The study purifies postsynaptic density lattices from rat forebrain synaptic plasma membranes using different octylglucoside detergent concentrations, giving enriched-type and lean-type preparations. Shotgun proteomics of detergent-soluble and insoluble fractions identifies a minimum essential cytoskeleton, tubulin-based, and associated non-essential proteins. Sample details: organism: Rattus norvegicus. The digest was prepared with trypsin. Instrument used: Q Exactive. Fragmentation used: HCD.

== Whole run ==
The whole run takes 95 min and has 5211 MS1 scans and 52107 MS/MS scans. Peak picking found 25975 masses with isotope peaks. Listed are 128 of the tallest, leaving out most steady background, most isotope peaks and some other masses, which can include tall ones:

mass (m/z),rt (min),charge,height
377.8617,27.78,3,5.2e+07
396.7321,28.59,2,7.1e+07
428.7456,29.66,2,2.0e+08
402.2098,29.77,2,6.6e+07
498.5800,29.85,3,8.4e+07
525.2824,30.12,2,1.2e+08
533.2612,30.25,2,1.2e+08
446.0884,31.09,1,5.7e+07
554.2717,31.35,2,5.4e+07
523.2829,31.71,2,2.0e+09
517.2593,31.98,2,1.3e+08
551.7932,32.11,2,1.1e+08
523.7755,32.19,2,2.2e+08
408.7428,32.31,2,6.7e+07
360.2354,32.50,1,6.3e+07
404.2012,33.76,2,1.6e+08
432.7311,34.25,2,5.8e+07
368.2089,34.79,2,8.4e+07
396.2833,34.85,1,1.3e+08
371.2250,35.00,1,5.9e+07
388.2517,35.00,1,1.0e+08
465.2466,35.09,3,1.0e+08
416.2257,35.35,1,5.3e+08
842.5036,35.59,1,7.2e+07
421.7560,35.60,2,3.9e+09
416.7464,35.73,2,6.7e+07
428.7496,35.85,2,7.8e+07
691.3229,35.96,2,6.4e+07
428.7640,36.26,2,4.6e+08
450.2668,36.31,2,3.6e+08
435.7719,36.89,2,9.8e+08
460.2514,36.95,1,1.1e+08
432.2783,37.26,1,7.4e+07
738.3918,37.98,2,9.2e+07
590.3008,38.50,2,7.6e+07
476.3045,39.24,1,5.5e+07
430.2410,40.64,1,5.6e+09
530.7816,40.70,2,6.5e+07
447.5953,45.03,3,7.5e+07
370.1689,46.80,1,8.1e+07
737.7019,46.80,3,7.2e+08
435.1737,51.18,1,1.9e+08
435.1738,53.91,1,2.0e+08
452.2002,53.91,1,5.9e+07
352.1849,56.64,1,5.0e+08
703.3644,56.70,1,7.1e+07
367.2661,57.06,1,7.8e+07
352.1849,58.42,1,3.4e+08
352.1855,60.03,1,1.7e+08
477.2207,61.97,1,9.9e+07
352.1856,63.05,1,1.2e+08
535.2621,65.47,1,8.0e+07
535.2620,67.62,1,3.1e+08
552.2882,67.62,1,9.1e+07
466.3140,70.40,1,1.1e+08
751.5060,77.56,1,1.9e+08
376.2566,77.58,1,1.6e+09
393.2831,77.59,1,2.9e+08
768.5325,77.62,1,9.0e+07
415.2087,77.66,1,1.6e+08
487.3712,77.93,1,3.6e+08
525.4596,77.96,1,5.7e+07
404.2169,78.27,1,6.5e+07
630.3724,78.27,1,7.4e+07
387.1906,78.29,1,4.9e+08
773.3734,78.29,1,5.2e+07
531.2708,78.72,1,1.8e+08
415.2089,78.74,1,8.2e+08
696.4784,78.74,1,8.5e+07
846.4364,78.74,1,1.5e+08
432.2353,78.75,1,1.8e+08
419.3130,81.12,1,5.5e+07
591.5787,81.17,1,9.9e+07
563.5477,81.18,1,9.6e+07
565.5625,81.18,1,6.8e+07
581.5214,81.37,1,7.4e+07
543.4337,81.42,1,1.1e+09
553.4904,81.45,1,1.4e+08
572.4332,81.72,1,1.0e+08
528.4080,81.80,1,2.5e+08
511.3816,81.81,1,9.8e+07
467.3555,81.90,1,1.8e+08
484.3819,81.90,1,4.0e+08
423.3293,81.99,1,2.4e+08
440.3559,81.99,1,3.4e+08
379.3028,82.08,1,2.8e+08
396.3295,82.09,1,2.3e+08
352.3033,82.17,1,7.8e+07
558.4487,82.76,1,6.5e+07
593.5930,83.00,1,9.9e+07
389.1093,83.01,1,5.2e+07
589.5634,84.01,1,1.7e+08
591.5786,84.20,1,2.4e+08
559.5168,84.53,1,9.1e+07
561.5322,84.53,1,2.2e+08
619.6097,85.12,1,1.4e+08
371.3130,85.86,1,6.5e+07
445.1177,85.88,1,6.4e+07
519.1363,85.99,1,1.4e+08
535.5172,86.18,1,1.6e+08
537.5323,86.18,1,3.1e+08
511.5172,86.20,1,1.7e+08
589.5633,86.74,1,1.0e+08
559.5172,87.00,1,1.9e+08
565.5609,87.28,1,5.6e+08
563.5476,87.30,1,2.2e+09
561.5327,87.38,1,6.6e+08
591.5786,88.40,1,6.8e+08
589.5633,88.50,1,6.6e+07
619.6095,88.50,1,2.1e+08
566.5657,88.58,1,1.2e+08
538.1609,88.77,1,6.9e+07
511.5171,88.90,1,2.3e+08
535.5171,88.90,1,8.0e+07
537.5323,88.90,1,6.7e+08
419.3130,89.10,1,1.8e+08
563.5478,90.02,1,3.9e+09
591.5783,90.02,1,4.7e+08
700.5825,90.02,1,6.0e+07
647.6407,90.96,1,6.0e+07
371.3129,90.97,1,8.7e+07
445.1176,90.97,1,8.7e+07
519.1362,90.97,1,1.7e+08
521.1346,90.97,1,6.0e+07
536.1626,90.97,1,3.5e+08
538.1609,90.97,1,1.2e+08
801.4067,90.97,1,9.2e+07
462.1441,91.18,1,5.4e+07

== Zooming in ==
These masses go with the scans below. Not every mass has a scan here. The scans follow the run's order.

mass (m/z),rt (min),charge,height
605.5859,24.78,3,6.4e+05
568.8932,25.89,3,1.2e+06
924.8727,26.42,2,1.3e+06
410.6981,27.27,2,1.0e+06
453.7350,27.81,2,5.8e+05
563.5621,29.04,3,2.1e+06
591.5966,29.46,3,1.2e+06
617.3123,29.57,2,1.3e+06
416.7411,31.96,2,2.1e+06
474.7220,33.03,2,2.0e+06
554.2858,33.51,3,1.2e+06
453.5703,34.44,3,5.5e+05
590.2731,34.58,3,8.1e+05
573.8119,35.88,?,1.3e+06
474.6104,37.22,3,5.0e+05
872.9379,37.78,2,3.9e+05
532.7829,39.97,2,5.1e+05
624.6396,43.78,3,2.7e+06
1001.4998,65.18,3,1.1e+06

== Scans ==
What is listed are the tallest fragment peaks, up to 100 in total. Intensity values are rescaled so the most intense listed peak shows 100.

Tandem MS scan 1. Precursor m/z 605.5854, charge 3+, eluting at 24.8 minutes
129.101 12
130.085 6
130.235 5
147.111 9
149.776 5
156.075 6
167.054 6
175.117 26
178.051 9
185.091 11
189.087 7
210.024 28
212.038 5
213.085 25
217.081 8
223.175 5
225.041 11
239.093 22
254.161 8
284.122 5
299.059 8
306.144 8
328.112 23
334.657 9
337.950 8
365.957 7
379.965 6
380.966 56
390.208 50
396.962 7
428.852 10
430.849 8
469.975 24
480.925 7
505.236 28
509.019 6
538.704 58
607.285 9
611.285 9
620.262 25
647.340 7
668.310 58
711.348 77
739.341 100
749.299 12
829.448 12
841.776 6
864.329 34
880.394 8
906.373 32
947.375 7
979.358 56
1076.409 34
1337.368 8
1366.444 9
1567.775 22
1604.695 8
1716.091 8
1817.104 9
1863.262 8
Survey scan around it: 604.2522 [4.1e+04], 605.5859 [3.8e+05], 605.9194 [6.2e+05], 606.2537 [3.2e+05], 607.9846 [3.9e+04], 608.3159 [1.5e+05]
Interpreted peaks: 739.341 b8 | 711.348 a8 | 538.704 y10++ | 668.310 b7 | 979.358 y9 | 390.208 y4 | 864.329 y8 | 1076.409 y10 | 505.236 y5 | 175.117 y1 | 620.262 y6 | 213.085 internal-PD | 328.112 internal-PDD | 749.299 y7 | 185.091 internal-PD-CO | 334.657 b7++ | 611.285 b6 | 306.144 b6++ | 254.161 b2 | 284.122 internal-APD
Call: RPGANDGAPDDEDDGASR
Confidence in the match: almost certain, 99%
Competing matches: none found

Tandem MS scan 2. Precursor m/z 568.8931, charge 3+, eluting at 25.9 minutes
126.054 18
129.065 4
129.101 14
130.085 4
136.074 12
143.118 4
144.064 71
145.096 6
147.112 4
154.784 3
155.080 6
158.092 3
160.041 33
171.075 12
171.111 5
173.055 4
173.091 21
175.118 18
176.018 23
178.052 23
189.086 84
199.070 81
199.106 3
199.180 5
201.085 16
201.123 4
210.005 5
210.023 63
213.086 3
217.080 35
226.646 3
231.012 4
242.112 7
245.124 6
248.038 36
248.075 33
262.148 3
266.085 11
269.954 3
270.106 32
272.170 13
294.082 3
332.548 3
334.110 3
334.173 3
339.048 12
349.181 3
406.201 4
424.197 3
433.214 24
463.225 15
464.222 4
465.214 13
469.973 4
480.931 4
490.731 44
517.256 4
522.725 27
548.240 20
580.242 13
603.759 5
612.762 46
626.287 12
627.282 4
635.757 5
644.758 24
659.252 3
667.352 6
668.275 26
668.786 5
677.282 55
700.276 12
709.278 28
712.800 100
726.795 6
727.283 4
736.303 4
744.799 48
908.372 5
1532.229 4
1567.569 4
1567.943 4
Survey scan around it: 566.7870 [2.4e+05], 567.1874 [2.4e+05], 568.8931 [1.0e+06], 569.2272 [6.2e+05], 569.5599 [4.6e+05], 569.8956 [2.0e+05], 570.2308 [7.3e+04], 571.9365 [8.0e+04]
Interpreted peaks: 712.800 y13-CH4SO++ | 189.086 a2 | 199.070 b2-H2O | 677.282 y12-CH4SO++ | 744.799 y13++ | 612.762 y11-CH4SO++ | 490.731 y9-CH4SO++ | 217.080 b2 | 270.106 b3-H2O | 709.278 y12++ | 522.725 y9++ | 433.214 y8-CH4SO++ | 644.758 y11++ | 548.240 y10-CH4SO++ | 175.118 y1 | 463.225 y5 | 465.214 y8++ | 580.242 y10++ | 700.276 y12-H2O++ | 626.287 y6 | 136.074 imm. Y | 245.124 y2-NH3 | 635.757 y11-H2O++ | 406.201 y4 | 262.148 y2 | 158.092 y1-NH3 | 349.181 y3
Call: DTAEEDDRM[+15.9949]YGGSSR
Confidence in the match: almost certain, 99%
Competing matches: none found

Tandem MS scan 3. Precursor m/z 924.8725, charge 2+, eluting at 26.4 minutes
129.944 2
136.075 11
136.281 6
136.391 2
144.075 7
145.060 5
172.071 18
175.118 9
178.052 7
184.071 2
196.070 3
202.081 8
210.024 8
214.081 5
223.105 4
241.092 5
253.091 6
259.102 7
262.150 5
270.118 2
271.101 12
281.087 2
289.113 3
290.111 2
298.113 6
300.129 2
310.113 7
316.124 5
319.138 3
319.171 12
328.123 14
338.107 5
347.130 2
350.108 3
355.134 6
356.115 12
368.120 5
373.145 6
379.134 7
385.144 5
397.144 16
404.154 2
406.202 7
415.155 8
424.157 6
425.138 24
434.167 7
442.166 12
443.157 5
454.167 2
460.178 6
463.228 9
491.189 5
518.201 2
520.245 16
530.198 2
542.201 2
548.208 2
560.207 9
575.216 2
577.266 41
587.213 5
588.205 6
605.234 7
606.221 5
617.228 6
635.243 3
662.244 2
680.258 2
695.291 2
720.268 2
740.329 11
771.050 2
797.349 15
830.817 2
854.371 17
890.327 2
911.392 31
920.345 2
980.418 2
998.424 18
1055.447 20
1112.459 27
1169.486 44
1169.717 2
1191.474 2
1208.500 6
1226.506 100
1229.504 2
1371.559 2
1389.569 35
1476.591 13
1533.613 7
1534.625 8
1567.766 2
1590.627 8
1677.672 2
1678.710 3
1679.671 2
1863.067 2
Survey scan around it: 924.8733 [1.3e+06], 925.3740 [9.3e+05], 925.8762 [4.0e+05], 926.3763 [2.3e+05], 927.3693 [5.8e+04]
Interpreted peaks: no assignments
Call: no reliable match

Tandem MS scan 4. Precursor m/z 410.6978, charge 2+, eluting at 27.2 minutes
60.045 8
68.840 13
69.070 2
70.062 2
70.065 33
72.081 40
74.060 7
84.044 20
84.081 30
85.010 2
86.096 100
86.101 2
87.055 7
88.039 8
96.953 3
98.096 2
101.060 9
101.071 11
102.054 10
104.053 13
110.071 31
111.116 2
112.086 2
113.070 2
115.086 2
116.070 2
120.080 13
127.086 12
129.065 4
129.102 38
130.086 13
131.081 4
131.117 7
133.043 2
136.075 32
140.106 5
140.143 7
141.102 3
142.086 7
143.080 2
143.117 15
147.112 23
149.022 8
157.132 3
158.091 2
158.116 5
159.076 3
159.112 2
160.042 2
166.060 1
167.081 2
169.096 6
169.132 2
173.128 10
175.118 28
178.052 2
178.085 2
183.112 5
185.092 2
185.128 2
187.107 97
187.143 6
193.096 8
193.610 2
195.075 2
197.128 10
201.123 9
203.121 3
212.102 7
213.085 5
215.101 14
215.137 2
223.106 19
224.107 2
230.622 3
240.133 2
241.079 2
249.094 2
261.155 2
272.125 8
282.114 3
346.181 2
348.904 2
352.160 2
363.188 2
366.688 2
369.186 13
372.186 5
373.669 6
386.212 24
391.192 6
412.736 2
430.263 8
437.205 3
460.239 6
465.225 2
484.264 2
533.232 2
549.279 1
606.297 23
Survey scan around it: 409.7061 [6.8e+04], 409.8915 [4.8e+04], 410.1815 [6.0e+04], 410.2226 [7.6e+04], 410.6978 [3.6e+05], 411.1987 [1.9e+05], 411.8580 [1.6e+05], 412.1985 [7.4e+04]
Interpreted peaks: 187.107 a2 | 72.081 imm. V | 70.065 imm. P | 136.075 imm. Y | 175.118 y1 | 386.212 y3 | 606.297 y5 | 215.101 b2 | 369.186 y3-NH3 | 88.039 a1 | 272.125 b3 | 87.055 imm. N | 112.086 imm. R-NH3 | 158.091 y1-NH3 | 549.279 y4
Call: DVGYPNR
Confidence in the match: more likely than not, 80%
Competing matches: another sequence or form - less likely, 20%

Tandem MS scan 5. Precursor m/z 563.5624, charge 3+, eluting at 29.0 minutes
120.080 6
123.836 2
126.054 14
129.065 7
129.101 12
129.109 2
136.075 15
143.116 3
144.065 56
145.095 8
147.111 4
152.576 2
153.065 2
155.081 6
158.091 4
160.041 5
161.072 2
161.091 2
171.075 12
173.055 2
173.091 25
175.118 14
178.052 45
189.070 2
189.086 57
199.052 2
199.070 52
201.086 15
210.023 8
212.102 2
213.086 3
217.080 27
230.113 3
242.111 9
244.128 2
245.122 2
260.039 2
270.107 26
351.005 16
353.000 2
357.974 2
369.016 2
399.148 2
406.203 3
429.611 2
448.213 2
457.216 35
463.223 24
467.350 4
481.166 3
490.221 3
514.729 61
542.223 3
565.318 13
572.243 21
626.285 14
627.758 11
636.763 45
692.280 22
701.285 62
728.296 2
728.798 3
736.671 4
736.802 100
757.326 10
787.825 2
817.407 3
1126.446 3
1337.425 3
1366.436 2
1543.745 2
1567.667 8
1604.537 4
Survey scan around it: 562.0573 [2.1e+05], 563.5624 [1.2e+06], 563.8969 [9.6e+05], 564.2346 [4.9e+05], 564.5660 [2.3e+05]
Against scan 2, the neutral mass is about 15.99 Da lighter. Recurring here: that scan's b2, y1, y4, y5 and y6. Shifted by that mass, divided by the ion's charge: that scan's y8++ to 457.216, y9++ to 514.729, y10++ to 572.243, y11++ to 636.763, y12++ to 701.285.
Interpreted peaks: 736.802 y13++ | 701.285 y12++ | 514.729 y9++ | 189.086 a2 | 199.070 b2-H2O | 636.763 y11++ | 457.216 y8++ | 217.080 b2 | 270.107 b3-H2O | 173.091 internal-TA | 463.223 y5 | 692.280 y12-H2O++ | 572.243 y10++ | 201.086 internal-AE | 136.075 imm. Y | 626.285 y6 | 175.118 y1 | 627.758 y11-H2O++ | 757.326 y7 | 145.095 internal-TA-CO | 155.081 internal-TA-H2O | 158.091 y1-NH3 | 1126.446 y10-NH3 | 406.203 y4 | 728.798 y13-NH3++ isotope | 728.296 y13-NH3++ | 399.148 b4-H2O | 448.213 y8-H2O++ | 245.122 y2-NH3
Call: DTAEEDDRMYGGSSR
Confidence in the match: almost certain, 99%
Competing matches: none found

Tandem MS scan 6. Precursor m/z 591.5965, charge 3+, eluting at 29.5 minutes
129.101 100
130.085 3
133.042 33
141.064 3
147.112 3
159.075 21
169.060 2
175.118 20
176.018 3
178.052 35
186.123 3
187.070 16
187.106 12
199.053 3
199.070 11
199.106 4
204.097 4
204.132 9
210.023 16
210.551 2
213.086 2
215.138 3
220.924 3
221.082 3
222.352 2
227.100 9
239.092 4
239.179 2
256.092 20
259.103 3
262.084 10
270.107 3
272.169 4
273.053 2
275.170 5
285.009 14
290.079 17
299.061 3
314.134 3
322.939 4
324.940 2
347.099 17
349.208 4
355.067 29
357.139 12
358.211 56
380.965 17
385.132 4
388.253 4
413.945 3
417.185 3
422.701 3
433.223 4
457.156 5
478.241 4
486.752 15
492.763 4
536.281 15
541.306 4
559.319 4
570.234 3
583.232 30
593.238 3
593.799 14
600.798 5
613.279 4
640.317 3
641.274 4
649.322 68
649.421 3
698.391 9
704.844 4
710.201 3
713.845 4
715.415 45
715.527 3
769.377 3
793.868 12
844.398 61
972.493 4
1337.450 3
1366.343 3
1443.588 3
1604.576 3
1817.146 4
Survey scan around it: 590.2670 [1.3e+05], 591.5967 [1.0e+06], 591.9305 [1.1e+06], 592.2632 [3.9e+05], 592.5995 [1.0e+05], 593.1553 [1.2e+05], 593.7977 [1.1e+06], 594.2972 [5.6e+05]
Interpreted peaks: 649.322 y12++ | 358.211 y6++ | 715.415 y6 | 133.042 imm. C(cam) | 583.232 internal-PESGPD | 159.075 a2 | 175.118 y1 | 347.099 b3 | 187.070 b2 | 536.281 y10++ | 793.868 y14++ | 357.139 internal-SGPD | 698.391 y6-NH3 | 600.798 y11++ | 541.306 internal-PSTVR | 713.845 y13++ | 349.208 y6-H2O++ | 704.844 y13-H2O++ | 492.763 y9++ | 640.317 y12-H2O++ | 314.134 internal-PES | 270.107 internal-GPD | 169.060 b2-H2O
Call: DAC[+57.0215]EPESGPDPSTVRR
Confidence in the match: almost certain, 99%
Competing matches: none found

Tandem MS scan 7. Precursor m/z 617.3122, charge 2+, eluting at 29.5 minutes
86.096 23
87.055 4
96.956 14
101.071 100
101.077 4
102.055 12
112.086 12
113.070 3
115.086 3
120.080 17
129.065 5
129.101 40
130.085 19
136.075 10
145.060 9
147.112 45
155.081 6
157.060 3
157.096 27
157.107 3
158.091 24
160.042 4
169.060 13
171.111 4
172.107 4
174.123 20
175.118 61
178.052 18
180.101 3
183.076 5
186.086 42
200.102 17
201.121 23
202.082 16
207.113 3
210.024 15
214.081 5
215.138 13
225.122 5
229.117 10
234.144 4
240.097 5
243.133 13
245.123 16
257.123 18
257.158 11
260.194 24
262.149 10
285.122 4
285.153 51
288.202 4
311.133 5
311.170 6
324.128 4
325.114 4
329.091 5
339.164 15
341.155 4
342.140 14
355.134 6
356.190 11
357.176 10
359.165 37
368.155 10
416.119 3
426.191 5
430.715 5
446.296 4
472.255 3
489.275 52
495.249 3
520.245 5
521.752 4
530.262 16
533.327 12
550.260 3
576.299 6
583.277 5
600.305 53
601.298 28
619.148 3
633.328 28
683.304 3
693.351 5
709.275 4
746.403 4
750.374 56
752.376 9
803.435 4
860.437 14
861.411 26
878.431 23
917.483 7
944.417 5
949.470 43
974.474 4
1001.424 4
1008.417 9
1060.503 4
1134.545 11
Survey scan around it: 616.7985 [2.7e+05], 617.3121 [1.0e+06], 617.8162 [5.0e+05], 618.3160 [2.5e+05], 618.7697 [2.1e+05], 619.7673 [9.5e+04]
Interpreted peaks: 101.071 imm. Q | 750.374 y7 | 285.153 b3 | 147.112 y1 | 949.470 y9 | 129.101 a2 | 157.096 b2 | 861.411 y8-NH3 | 260.194 y2 | 86.096 imm. L/I | 878.431 y8 | 130.085 y1-NH3 | 257.123 internal-GQA | 530.262 y10-H2O++ | 339.164 b4-NH3 | 533.327 y5 | 1134.545 y11 | 356.190 b4 | 257.158 a3 | 693.351 y6 | 430.715 y8-H2O++ | 446.296 y4 | 1060.503 y10-NH3
Call: VGQAQGC[+57.0215]SSVLK
Confidence in the match: almost certain, 99%
Competing matches: none found

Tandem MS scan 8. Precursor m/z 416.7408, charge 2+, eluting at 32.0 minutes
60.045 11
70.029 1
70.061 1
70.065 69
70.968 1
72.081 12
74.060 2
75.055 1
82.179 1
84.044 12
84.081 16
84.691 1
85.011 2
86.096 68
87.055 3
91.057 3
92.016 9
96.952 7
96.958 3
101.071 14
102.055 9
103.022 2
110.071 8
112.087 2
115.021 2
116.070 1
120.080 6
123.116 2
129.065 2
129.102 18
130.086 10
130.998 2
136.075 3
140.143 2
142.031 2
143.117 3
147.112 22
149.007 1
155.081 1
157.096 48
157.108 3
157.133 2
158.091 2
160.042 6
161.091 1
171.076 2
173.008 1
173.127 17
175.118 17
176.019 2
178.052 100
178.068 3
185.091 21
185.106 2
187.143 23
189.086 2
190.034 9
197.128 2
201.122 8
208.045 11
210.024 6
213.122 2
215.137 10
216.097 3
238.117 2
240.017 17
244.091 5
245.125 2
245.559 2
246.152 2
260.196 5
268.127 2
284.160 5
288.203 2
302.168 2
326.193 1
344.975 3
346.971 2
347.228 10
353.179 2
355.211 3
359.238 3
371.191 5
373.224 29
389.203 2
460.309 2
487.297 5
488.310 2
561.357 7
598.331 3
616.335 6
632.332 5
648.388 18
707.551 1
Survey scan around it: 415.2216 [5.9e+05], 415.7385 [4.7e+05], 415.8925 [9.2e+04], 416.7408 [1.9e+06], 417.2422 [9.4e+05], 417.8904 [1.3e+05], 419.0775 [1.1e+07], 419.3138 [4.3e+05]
Interpreted peaks: 70.065 imm. P | 86.096 imm. L/I | 157.096 a2 | 373.224 y7++ | 187.143 internal-TI-CO | 147.112 y1 | 185.091 b2 | 648.388 y6 | 129.102 y1-H2O | 173.127 internal-IS-CO | 84.081 imm. K-NH3 | 60.045 a1 | 130.086 y1-NH3 | 215.137 internal-TI | 347.228 y3 | 201.122 internal-IS | 561.357 y5 | 260.196 y2 | 284.160 internal-STI-H2O | 189.086 internal-ST | 389.203 internal-STIS | 460.309 y4 | 171.076 internal-ST-H2O | 302.168 internal-STI | 74.060 imm. T | 197.128 internal-TI-H2O | 161.091 internal-ST-CO
Call: SPSTISLK
Confidence in the match: almost certain, 99%
Competing matches: none found

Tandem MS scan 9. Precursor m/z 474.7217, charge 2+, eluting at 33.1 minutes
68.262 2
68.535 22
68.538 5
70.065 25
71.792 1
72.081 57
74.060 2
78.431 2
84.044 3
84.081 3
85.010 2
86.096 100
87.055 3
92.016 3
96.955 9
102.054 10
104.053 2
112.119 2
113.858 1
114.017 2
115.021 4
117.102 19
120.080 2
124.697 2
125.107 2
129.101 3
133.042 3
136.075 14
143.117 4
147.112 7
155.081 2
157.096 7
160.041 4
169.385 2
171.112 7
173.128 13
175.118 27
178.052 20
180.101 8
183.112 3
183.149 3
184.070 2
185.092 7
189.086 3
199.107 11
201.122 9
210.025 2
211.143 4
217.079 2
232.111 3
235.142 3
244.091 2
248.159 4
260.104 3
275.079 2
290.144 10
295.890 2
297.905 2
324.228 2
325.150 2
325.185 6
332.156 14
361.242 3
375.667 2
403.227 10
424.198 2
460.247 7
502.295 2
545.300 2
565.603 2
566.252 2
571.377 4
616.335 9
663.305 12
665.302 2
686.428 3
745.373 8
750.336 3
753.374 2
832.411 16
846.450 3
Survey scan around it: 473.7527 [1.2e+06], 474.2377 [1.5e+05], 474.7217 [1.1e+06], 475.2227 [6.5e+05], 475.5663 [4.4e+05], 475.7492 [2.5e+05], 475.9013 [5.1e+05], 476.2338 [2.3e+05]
Interpreted peaks: 175.118 y1 | 70.065 imm. P | 332.156 y5++ | 663.305 y5 | 199.107 b2 | 102.054 imm. E | 290.144 y2 | 171.112 a2 | 750.336 y6 | 84.044 imm. E-H2O | 424.198 y7++ | 74.060 a1 | 566.252 y4 | 120.080 imm. F
Call: TPSPFEDR
Confidence in the match: almost certain, 99%
Competing matches: none found
Probable second peptide in the scan: LSENVIDR [z=2] - 201.122 b2 | 403.227 y3 | 502.295 y4 | 616.335 y5 | 832.411 y7

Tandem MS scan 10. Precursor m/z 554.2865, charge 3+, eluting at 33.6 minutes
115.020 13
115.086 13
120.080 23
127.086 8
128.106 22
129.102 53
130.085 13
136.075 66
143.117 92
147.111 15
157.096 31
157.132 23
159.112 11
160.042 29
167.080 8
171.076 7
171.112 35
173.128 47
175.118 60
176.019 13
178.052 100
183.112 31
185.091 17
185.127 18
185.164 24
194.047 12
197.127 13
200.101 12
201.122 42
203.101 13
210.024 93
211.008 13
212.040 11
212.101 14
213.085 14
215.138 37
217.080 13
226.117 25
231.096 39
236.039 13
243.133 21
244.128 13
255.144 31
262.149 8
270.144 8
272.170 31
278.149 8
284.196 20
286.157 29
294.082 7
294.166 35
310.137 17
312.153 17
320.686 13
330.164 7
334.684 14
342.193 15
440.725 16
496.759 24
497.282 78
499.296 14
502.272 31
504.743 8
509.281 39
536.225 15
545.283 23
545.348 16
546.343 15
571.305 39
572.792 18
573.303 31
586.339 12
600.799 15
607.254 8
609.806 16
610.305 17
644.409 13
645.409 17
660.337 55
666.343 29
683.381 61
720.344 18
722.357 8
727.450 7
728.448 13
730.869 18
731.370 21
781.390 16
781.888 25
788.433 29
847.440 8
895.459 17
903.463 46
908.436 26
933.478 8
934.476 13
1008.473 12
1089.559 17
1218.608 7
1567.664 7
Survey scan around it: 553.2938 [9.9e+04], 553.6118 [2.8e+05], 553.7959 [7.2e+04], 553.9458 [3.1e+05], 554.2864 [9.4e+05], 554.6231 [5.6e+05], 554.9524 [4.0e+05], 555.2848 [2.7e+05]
Interpreted peaks: 175.118 y1 | 660.337 y7 | 173.128 a2 | 903.463 y9 | 201.122 b2 | 502.272 y5 | 573.303 y6 | 183.112 b2-H2O | 666.343 y13++ | 788.433 y8 | 781.888 y15++ isotope | 545.283 y11++ | 731.370 y14++ isotope | 730.869 y14++ | 1089.559 y11 | 312.153 b3-H2O | 610.305 y12++ isotope | 781.390 y15++ | 609.806 y12++ | 600.799 y12-H2O++ | 722.357 y14-NH3++ | 330.164 b3 | 1218.608 y12
Call: VTELESVDKSAGQAAR
Confidence in the match: almost certain, 99%
Competing matches: none found

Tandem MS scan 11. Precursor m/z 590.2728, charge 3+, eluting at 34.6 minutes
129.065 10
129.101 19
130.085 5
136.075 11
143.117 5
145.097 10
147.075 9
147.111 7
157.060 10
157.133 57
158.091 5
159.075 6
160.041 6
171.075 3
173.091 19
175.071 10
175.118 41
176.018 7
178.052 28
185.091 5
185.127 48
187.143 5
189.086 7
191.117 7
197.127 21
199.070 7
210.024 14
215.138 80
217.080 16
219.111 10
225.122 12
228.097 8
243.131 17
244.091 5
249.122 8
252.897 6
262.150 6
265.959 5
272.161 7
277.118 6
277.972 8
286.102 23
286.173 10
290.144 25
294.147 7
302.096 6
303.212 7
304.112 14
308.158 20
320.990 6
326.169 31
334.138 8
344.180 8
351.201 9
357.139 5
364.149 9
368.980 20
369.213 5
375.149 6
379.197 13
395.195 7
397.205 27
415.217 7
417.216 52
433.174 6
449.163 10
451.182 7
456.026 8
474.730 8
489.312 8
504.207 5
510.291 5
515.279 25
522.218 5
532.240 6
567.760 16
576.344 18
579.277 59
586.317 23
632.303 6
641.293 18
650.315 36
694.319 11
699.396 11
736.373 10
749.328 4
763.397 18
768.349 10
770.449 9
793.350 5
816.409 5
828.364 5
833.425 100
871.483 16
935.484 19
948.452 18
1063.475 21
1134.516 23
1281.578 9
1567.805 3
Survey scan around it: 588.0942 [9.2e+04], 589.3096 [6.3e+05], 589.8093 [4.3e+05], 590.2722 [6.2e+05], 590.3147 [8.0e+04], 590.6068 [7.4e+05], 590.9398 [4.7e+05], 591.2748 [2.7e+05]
Interpreted peaks: 833.425 y7 | 157.133 a2 | 417.216 y7++ | 185.127 b2 | 175.118 y1 | 1134.516 y10 | 286.102 internal-SSE-H2O | 1063.475 y9 | 948.452 y8 | 641.293 y11++ | 576.344 y5 | 567.760 y10++ | 304.112 internal-SSE | 449.163 internal-FADD | 736.373 y6 | 1281.578 y11 | 364.149 internal-SEF | 489.312 y4 | 474.730 y8++ | 334.138 internal-FAD | 272.161 b3 | 451.182 internal-SSEF | 303.212 y2 | 375.149 internal-ASSE | 532.240 y9++ | 302.096 internal-ADD | 158.091 y1-NH3 | 828.364 y15++ | 749.328 y13++
Call: IASSEFADDPC[+57.0215]SSVKR
Confidence in the match: almost certain, 99%
Competing matches: none found
Probable second peptide in the scan: EITALAPSTM[+15.9949]K [z=2] - 147.111 y1 | 243.131 b2 | 294.147 y2 | 344.180 b3 | 395.195 y3 | 415.217 b4 | 579.277 y5 | 650.315 y6 | 763.397 y7 | 935.484 y9

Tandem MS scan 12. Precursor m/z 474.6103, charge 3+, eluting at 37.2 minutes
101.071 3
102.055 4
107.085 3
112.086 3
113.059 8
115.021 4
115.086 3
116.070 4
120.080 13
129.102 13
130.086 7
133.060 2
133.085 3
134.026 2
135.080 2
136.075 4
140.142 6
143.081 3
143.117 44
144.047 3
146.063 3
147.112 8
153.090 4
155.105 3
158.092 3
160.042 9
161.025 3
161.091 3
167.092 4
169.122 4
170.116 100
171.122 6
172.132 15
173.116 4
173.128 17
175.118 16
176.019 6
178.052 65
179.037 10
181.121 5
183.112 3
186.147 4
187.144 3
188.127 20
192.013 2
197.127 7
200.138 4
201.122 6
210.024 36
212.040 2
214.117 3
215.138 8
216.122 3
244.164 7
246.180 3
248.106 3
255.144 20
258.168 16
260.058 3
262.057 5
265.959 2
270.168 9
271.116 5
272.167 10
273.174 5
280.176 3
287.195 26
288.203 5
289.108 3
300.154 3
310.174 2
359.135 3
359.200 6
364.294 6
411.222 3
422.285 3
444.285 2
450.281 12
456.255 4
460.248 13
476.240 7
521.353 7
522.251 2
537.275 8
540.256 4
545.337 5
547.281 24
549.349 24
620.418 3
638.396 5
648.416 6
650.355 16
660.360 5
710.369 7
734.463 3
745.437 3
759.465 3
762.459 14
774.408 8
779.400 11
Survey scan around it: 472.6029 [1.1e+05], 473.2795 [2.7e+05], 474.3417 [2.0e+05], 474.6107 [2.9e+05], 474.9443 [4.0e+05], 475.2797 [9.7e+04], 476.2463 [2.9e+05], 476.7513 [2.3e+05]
Interpreted peaks: 549.349 b5 | 547.281 y5 | 255.144 y2-NH3 | 175.118 y1 | 762.459 b7 | 460.248 y4 | 450.281 b4 | 272.167 y2 | 774.408 y7 | 521.353 a5 | 648.416 b6 | 359.200 y3 | 660.360 y6 | 158.092 y1-NH3 | 745.437 b7-NH3 | 620.418 a6 | 734.463 a7 | 112.086 imm. R-NH3 | 422.285 a4
Call: RPPVVVNLSTSPR
Confidence in the match: almost certain, 99%
Competing matches: none found

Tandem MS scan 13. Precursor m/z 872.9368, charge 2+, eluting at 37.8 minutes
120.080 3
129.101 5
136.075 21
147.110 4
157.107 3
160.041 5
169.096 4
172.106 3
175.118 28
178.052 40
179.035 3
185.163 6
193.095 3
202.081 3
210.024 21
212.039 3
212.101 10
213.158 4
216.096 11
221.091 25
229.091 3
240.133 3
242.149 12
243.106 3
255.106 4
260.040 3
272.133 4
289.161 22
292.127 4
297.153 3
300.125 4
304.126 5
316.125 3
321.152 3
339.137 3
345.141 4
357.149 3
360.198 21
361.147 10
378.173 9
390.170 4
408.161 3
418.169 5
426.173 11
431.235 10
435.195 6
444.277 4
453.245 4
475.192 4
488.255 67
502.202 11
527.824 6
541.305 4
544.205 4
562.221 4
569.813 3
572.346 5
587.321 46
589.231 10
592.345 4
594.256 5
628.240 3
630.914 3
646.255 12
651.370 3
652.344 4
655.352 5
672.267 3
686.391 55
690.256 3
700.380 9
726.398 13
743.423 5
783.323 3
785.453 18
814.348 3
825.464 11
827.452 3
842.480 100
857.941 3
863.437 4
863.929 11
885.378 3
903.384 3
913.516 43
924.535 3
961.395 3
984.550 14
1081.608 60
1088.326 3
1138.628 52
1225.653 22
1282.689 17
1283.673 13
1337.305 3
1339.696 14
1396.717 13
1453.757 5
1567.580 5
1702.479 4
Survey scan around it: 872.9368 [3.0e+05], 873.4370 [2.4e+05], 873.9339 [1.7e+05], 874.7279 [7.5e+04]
Interpreted peaks: 842.480 y10 | 488.255 y6 | 1081.608 y13 | 686.391 y8 | 1138.628 y14 | 587.321 y7 | 913.516 y11 | 175.118 y1 | 221.091 b2 | 1225.653 y15 | 289.161 y3 | 136.075 imm. Y | 360.198 y4 | 785.453 y9 | 1282.689 y16 | 1339.696 y17 | 984.550 y12 | 1396.717 y18 | 646.255 b9-H2O | 863.929 p-H2O++ | 825.464 y10-NH3 | 502.202 b7-H2O | 589.231 b8-H2O | 431.235 y5 | 1453.757 y19 | 272.133 y3-NH3 | 292.127 b3 | 541.305 y13++ | 169.096 internal-PA | 903.384 b12 | 297.153 internal-GPAA | 569.813 y14++ | 229.091 internal-GGGG | 193.095 a2 | 157.107 y1-H2O | 202.081 internal-GGS | 814.348 b11-H2O | 243.106 internal-GAGG | 885.378 b12-H2O | 240.133 internal-PAA
Call: YGAGGGGSGPAAGVVVGAAGGR
Confidence in the match: almost certain, 99%
Competing matches: none found

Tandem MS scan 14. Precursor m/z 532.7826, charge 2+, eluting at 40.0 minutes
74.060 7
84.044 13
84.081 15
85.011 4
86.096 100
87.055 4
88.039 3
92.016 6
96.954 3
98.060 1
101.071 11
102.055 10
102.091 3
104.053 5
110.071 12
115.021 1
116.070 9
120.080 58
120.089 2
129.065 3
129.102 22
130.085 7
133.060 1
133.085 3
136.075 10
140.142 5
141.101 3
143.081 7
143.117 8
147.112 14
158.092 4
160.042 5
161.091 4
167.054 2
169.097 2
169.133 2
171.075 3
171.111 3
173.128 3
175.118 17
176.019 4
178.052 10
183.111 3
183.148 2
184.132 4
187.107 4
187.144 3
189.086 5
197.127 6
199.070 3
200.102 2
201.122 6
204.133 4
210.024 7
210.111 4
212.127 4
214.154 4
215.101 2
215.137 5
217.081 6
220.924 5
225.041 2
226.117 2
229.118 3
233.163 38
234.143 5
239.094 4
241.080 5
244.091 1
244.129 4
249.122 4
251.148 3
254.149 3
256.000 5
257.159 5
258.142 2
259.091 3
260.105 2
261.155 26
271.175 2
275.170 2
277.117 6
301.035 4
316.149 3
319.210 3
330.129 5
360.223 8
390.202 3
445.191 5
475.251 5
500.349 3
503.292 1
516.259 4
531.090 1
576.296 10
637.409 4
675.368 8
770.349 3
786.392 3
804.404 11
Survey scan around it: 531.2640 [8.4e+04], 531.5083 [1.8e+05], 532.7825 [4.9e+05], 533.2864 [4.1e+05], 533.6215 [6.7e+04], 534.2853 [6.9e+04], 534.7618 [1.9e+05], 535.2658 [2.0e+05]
Interpreted peaks: 86.096 imm. L/I | 120.080 imm. F | 233.163 a2 | 261.155 b2 | 129.102 y1-H2O | 84.081 imm. K-NH3 | 147.112 y1 | 84.044 imm. E-H2O | 804.404 b7 | 102.055 imm. E | 576.296 y5 | 675.368 y6 | 360.223 y3 | 130.085 y1-NH3 | 74.060 imm. T | 201.122 internal-VT | 217.081 internal-TD | 277.117 internal-FE | 475.251 y4 | 189.086 internal-TD-CO | 445.191 internal-EVTD | 249.122 internal-FE-CO | 244.129 y2-NH3 | 187.107 internal-DV-CO | 87.055 imm. N | 173.128 internal-VT-CO | 786.392 b7-H2O | 88.039 imm. D | 183.111 internal-VT-H2O | 390.202 b3 | 316.149 internal-VTD | 199.070 internal-TD-H2O | 229.118 internal-EV | 215.101 internal-DV
Call: LFEVTDVNK
Confidence in the match: almost certain, 99%
Competing matches: none found

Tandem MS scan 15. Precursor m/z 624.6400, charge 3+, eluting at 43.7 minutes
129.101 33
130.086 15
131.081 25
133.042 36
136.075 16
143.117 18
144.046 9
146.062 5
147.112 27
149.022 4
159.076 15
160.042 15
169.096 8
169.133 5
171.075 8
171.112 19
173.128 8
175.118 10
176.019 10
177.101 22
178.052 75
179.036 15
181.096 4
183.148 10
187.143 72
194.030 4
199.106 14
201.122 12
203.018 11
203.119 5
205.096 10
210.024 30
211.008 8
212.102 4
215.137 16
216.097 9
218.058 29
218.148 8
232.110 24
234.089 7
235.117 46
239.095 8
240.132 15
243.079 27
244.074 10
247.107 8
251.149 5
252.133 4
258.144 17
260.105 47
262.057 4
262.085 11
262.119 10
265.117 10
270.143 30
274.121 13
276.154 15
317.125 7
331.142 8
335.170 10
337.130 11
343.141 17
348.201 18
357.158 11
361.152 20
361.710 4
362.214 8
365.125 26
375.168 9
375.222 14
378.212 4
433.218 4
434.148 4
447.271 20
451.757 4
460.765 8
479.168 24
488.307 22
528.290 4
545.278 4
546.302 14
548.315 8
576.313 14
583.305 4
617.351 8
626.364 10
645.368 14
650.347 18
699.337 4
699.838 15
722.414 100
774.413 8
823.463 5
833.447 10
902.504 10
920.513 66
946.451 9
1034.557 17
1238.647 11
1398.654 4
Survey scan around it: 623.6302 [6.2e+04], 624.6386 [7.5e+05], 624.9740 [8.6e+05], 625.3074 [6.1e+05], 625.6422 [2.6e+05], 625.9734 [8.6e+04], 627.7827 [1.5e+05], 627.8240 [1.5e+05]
Interpreted peaks: 722.414 y6 | 920.513 y8 | 260.105 b2 | 133.042 imm. C(cam) | 129.101 y1-H2O | 147.112 y1 | 365.125 internal-C[+57.0215]GF | 232.110 a2 | 479.168 internal-C[+57.0215]GFN | 488.307 y4 | 361.152 b3 | 447.271 internal-PHLV | 348.201 internal-PHL | 258.144 y2-H2O | 343.141 b3-H2O | 1034.557 y9 | 130.086 y1-NH3 | 276.154 y2 | 699.838 y12++ | 375.222 y3 | 546.302 internal-PTPHL | 645.368 internal-PTPHLV | 576.313 internal-PHLVE | 1238.647 y11 | 357.158 internal-C[+57.0215]TL-H2O | 902.504 y8-H2O | 375.168 internal-C[+57.0215]TL | 331.142 internal-LC[+57.0215]G | 460.765 y8++ | 823.463 y7 | 451.757 y8-H2O++ | 361.710 y6++ | 433.218 internal-PTPH
Call: VC[+57.0215]TLC[+57.0215]GFNPTPHLVEK
Confidence in the match: almost certain, 99%
Competing matches: none found

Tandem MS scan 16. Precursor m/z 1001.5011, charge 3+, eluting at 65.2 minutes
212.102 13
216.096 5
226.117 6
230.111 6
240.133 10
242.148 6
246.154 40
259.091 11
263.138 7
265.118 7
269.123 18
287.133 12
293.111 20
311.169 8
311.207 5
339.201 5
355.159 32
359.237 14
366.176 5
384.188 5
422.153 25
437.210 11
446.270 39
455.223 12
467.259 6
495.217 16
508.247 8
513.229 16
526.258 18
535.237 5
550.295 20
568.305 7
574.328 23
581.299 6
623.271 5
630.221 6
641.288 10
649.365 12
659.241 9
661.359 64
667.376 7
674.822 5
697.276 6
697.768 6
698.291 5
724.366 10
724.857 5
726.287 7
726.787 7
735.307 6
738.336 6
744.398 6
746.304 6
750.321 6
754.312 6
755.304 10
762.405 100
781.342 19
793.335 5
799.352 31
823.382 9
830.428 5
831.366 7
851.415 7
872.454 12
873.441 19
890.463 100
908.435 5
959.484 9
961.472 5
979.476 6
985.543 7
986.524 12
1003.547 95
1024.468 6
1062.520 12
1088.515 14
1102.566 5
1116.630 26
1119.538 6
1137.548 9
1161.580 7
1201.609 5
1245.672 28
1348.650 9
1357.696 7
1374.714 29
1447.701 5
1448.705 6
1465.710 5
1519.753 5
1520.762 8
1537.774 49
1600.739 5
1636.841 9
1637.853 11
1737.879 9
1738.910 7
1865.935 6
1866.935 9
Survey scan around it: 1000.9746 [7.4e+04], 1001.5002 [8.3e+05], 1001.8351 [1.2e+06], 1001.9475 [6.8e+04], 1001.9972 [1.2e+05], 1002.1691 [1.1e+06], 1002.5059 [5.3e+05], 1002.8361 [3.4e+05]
Interpreted peaks: 890.463 y8 | 762.405 y7 | 1003.547 y9 | 661.359 y6 | 1537.774 y13 | 246.154 y2 | 446.270 y4 | 355.159 internal-PAAD | 799.352 b9 | 1374.714 y12 | 1245.672 y11 | 1116.630 y10 | 422.153 internal-YEE | 574.328 y5 | 293.111 internal-YE | 781.342 b9-H2O | 873.441 y8-NH3 | 269.123 b3-H2O | 526.258 b6 | 513.229 internal-PAADGT | 359.237 y3 | 212.102 internal-QT-H2O | 986.524 y9-NH3 | 287.133 b3 | 455.223 b5 | 872.454 y8-H2O | 1637.853 y14 isotope | 437.210 b5-H2O | 259.091 internal-EE | 240.133 internal-PAA | 641.288 b7 | 1636.841 y14 | 1737.879 y15 | 1348.650 b16-H2O | 1866.935 y17 isotope | 1137.548 b13 | 508.247 b6-H2O | 1520.762 y13-NH3 | 265.118 internal-YE-CO | 985.543 y9-H2O | 1357.696 y12-NH3 | 263.138 internal-VY | 1024.468 b12 | 1865.935 y17 | 226.117 internal-QP | 1448.705 b17-NH3 | 467.259 internal-PAGLGA | 744.398 y7-H2O | 230.111 internal-QT | 1119.538 b13-H2O | 242.148 internal-LQ | 1447.701 b17-H2O | 535.237 internal-YEEI | 1465.710 b17 | 216.096 internal-SQ | 366.176 b4-H2O | 384.188 b4 | 623.271 b7-H2O | 1519.753 y13-H2O | 339.201 internal-PAGL | 1102.566 y21++
Call: ASQPAADGTPAGLGATVYEEILQTSQSIAR
Confidence in the match: almost certain, 99%
Competing matches: none found

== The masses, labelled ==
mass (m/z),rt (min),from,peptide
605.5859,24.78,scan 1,RPGANDGAPDDEDDGASR
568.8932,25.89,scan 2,DTAEEDDRM[+15.9949]YGGSSR
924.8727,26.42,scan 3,not assigned
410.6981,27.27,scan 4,DVGYPNR (uncertain)
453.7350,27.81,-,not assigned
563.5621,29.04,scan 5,DTAEEDDRMYGGSSR
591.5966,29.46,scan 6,DAC[+57.0215]EPESGPDPSTVRR
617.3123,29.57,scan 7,VGQAQGC[+57.0215]SSVLK
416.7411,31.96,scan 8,SPSTISLK
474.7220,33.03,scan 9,TPSPFEDR
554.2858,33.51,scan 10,VTELESVDKSAGQAAR
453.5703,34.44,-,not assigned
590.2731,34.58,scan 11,IASSEFADDPC[+57.0215]SSVKR
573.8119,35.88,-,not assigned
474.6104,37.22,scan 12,RPPVVVNLSTSPR
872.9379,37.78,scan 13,YGAGGGGSGPAAGVVVGAAGGR
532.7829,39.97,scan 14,LFEVTDVNK
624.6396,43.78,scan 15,VC[+57.0215]TLC[+57.0215]GFNPTPHLVEK
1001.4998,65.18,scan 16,ASQPAADGTPAGLGATVYEEILQTSQSIAR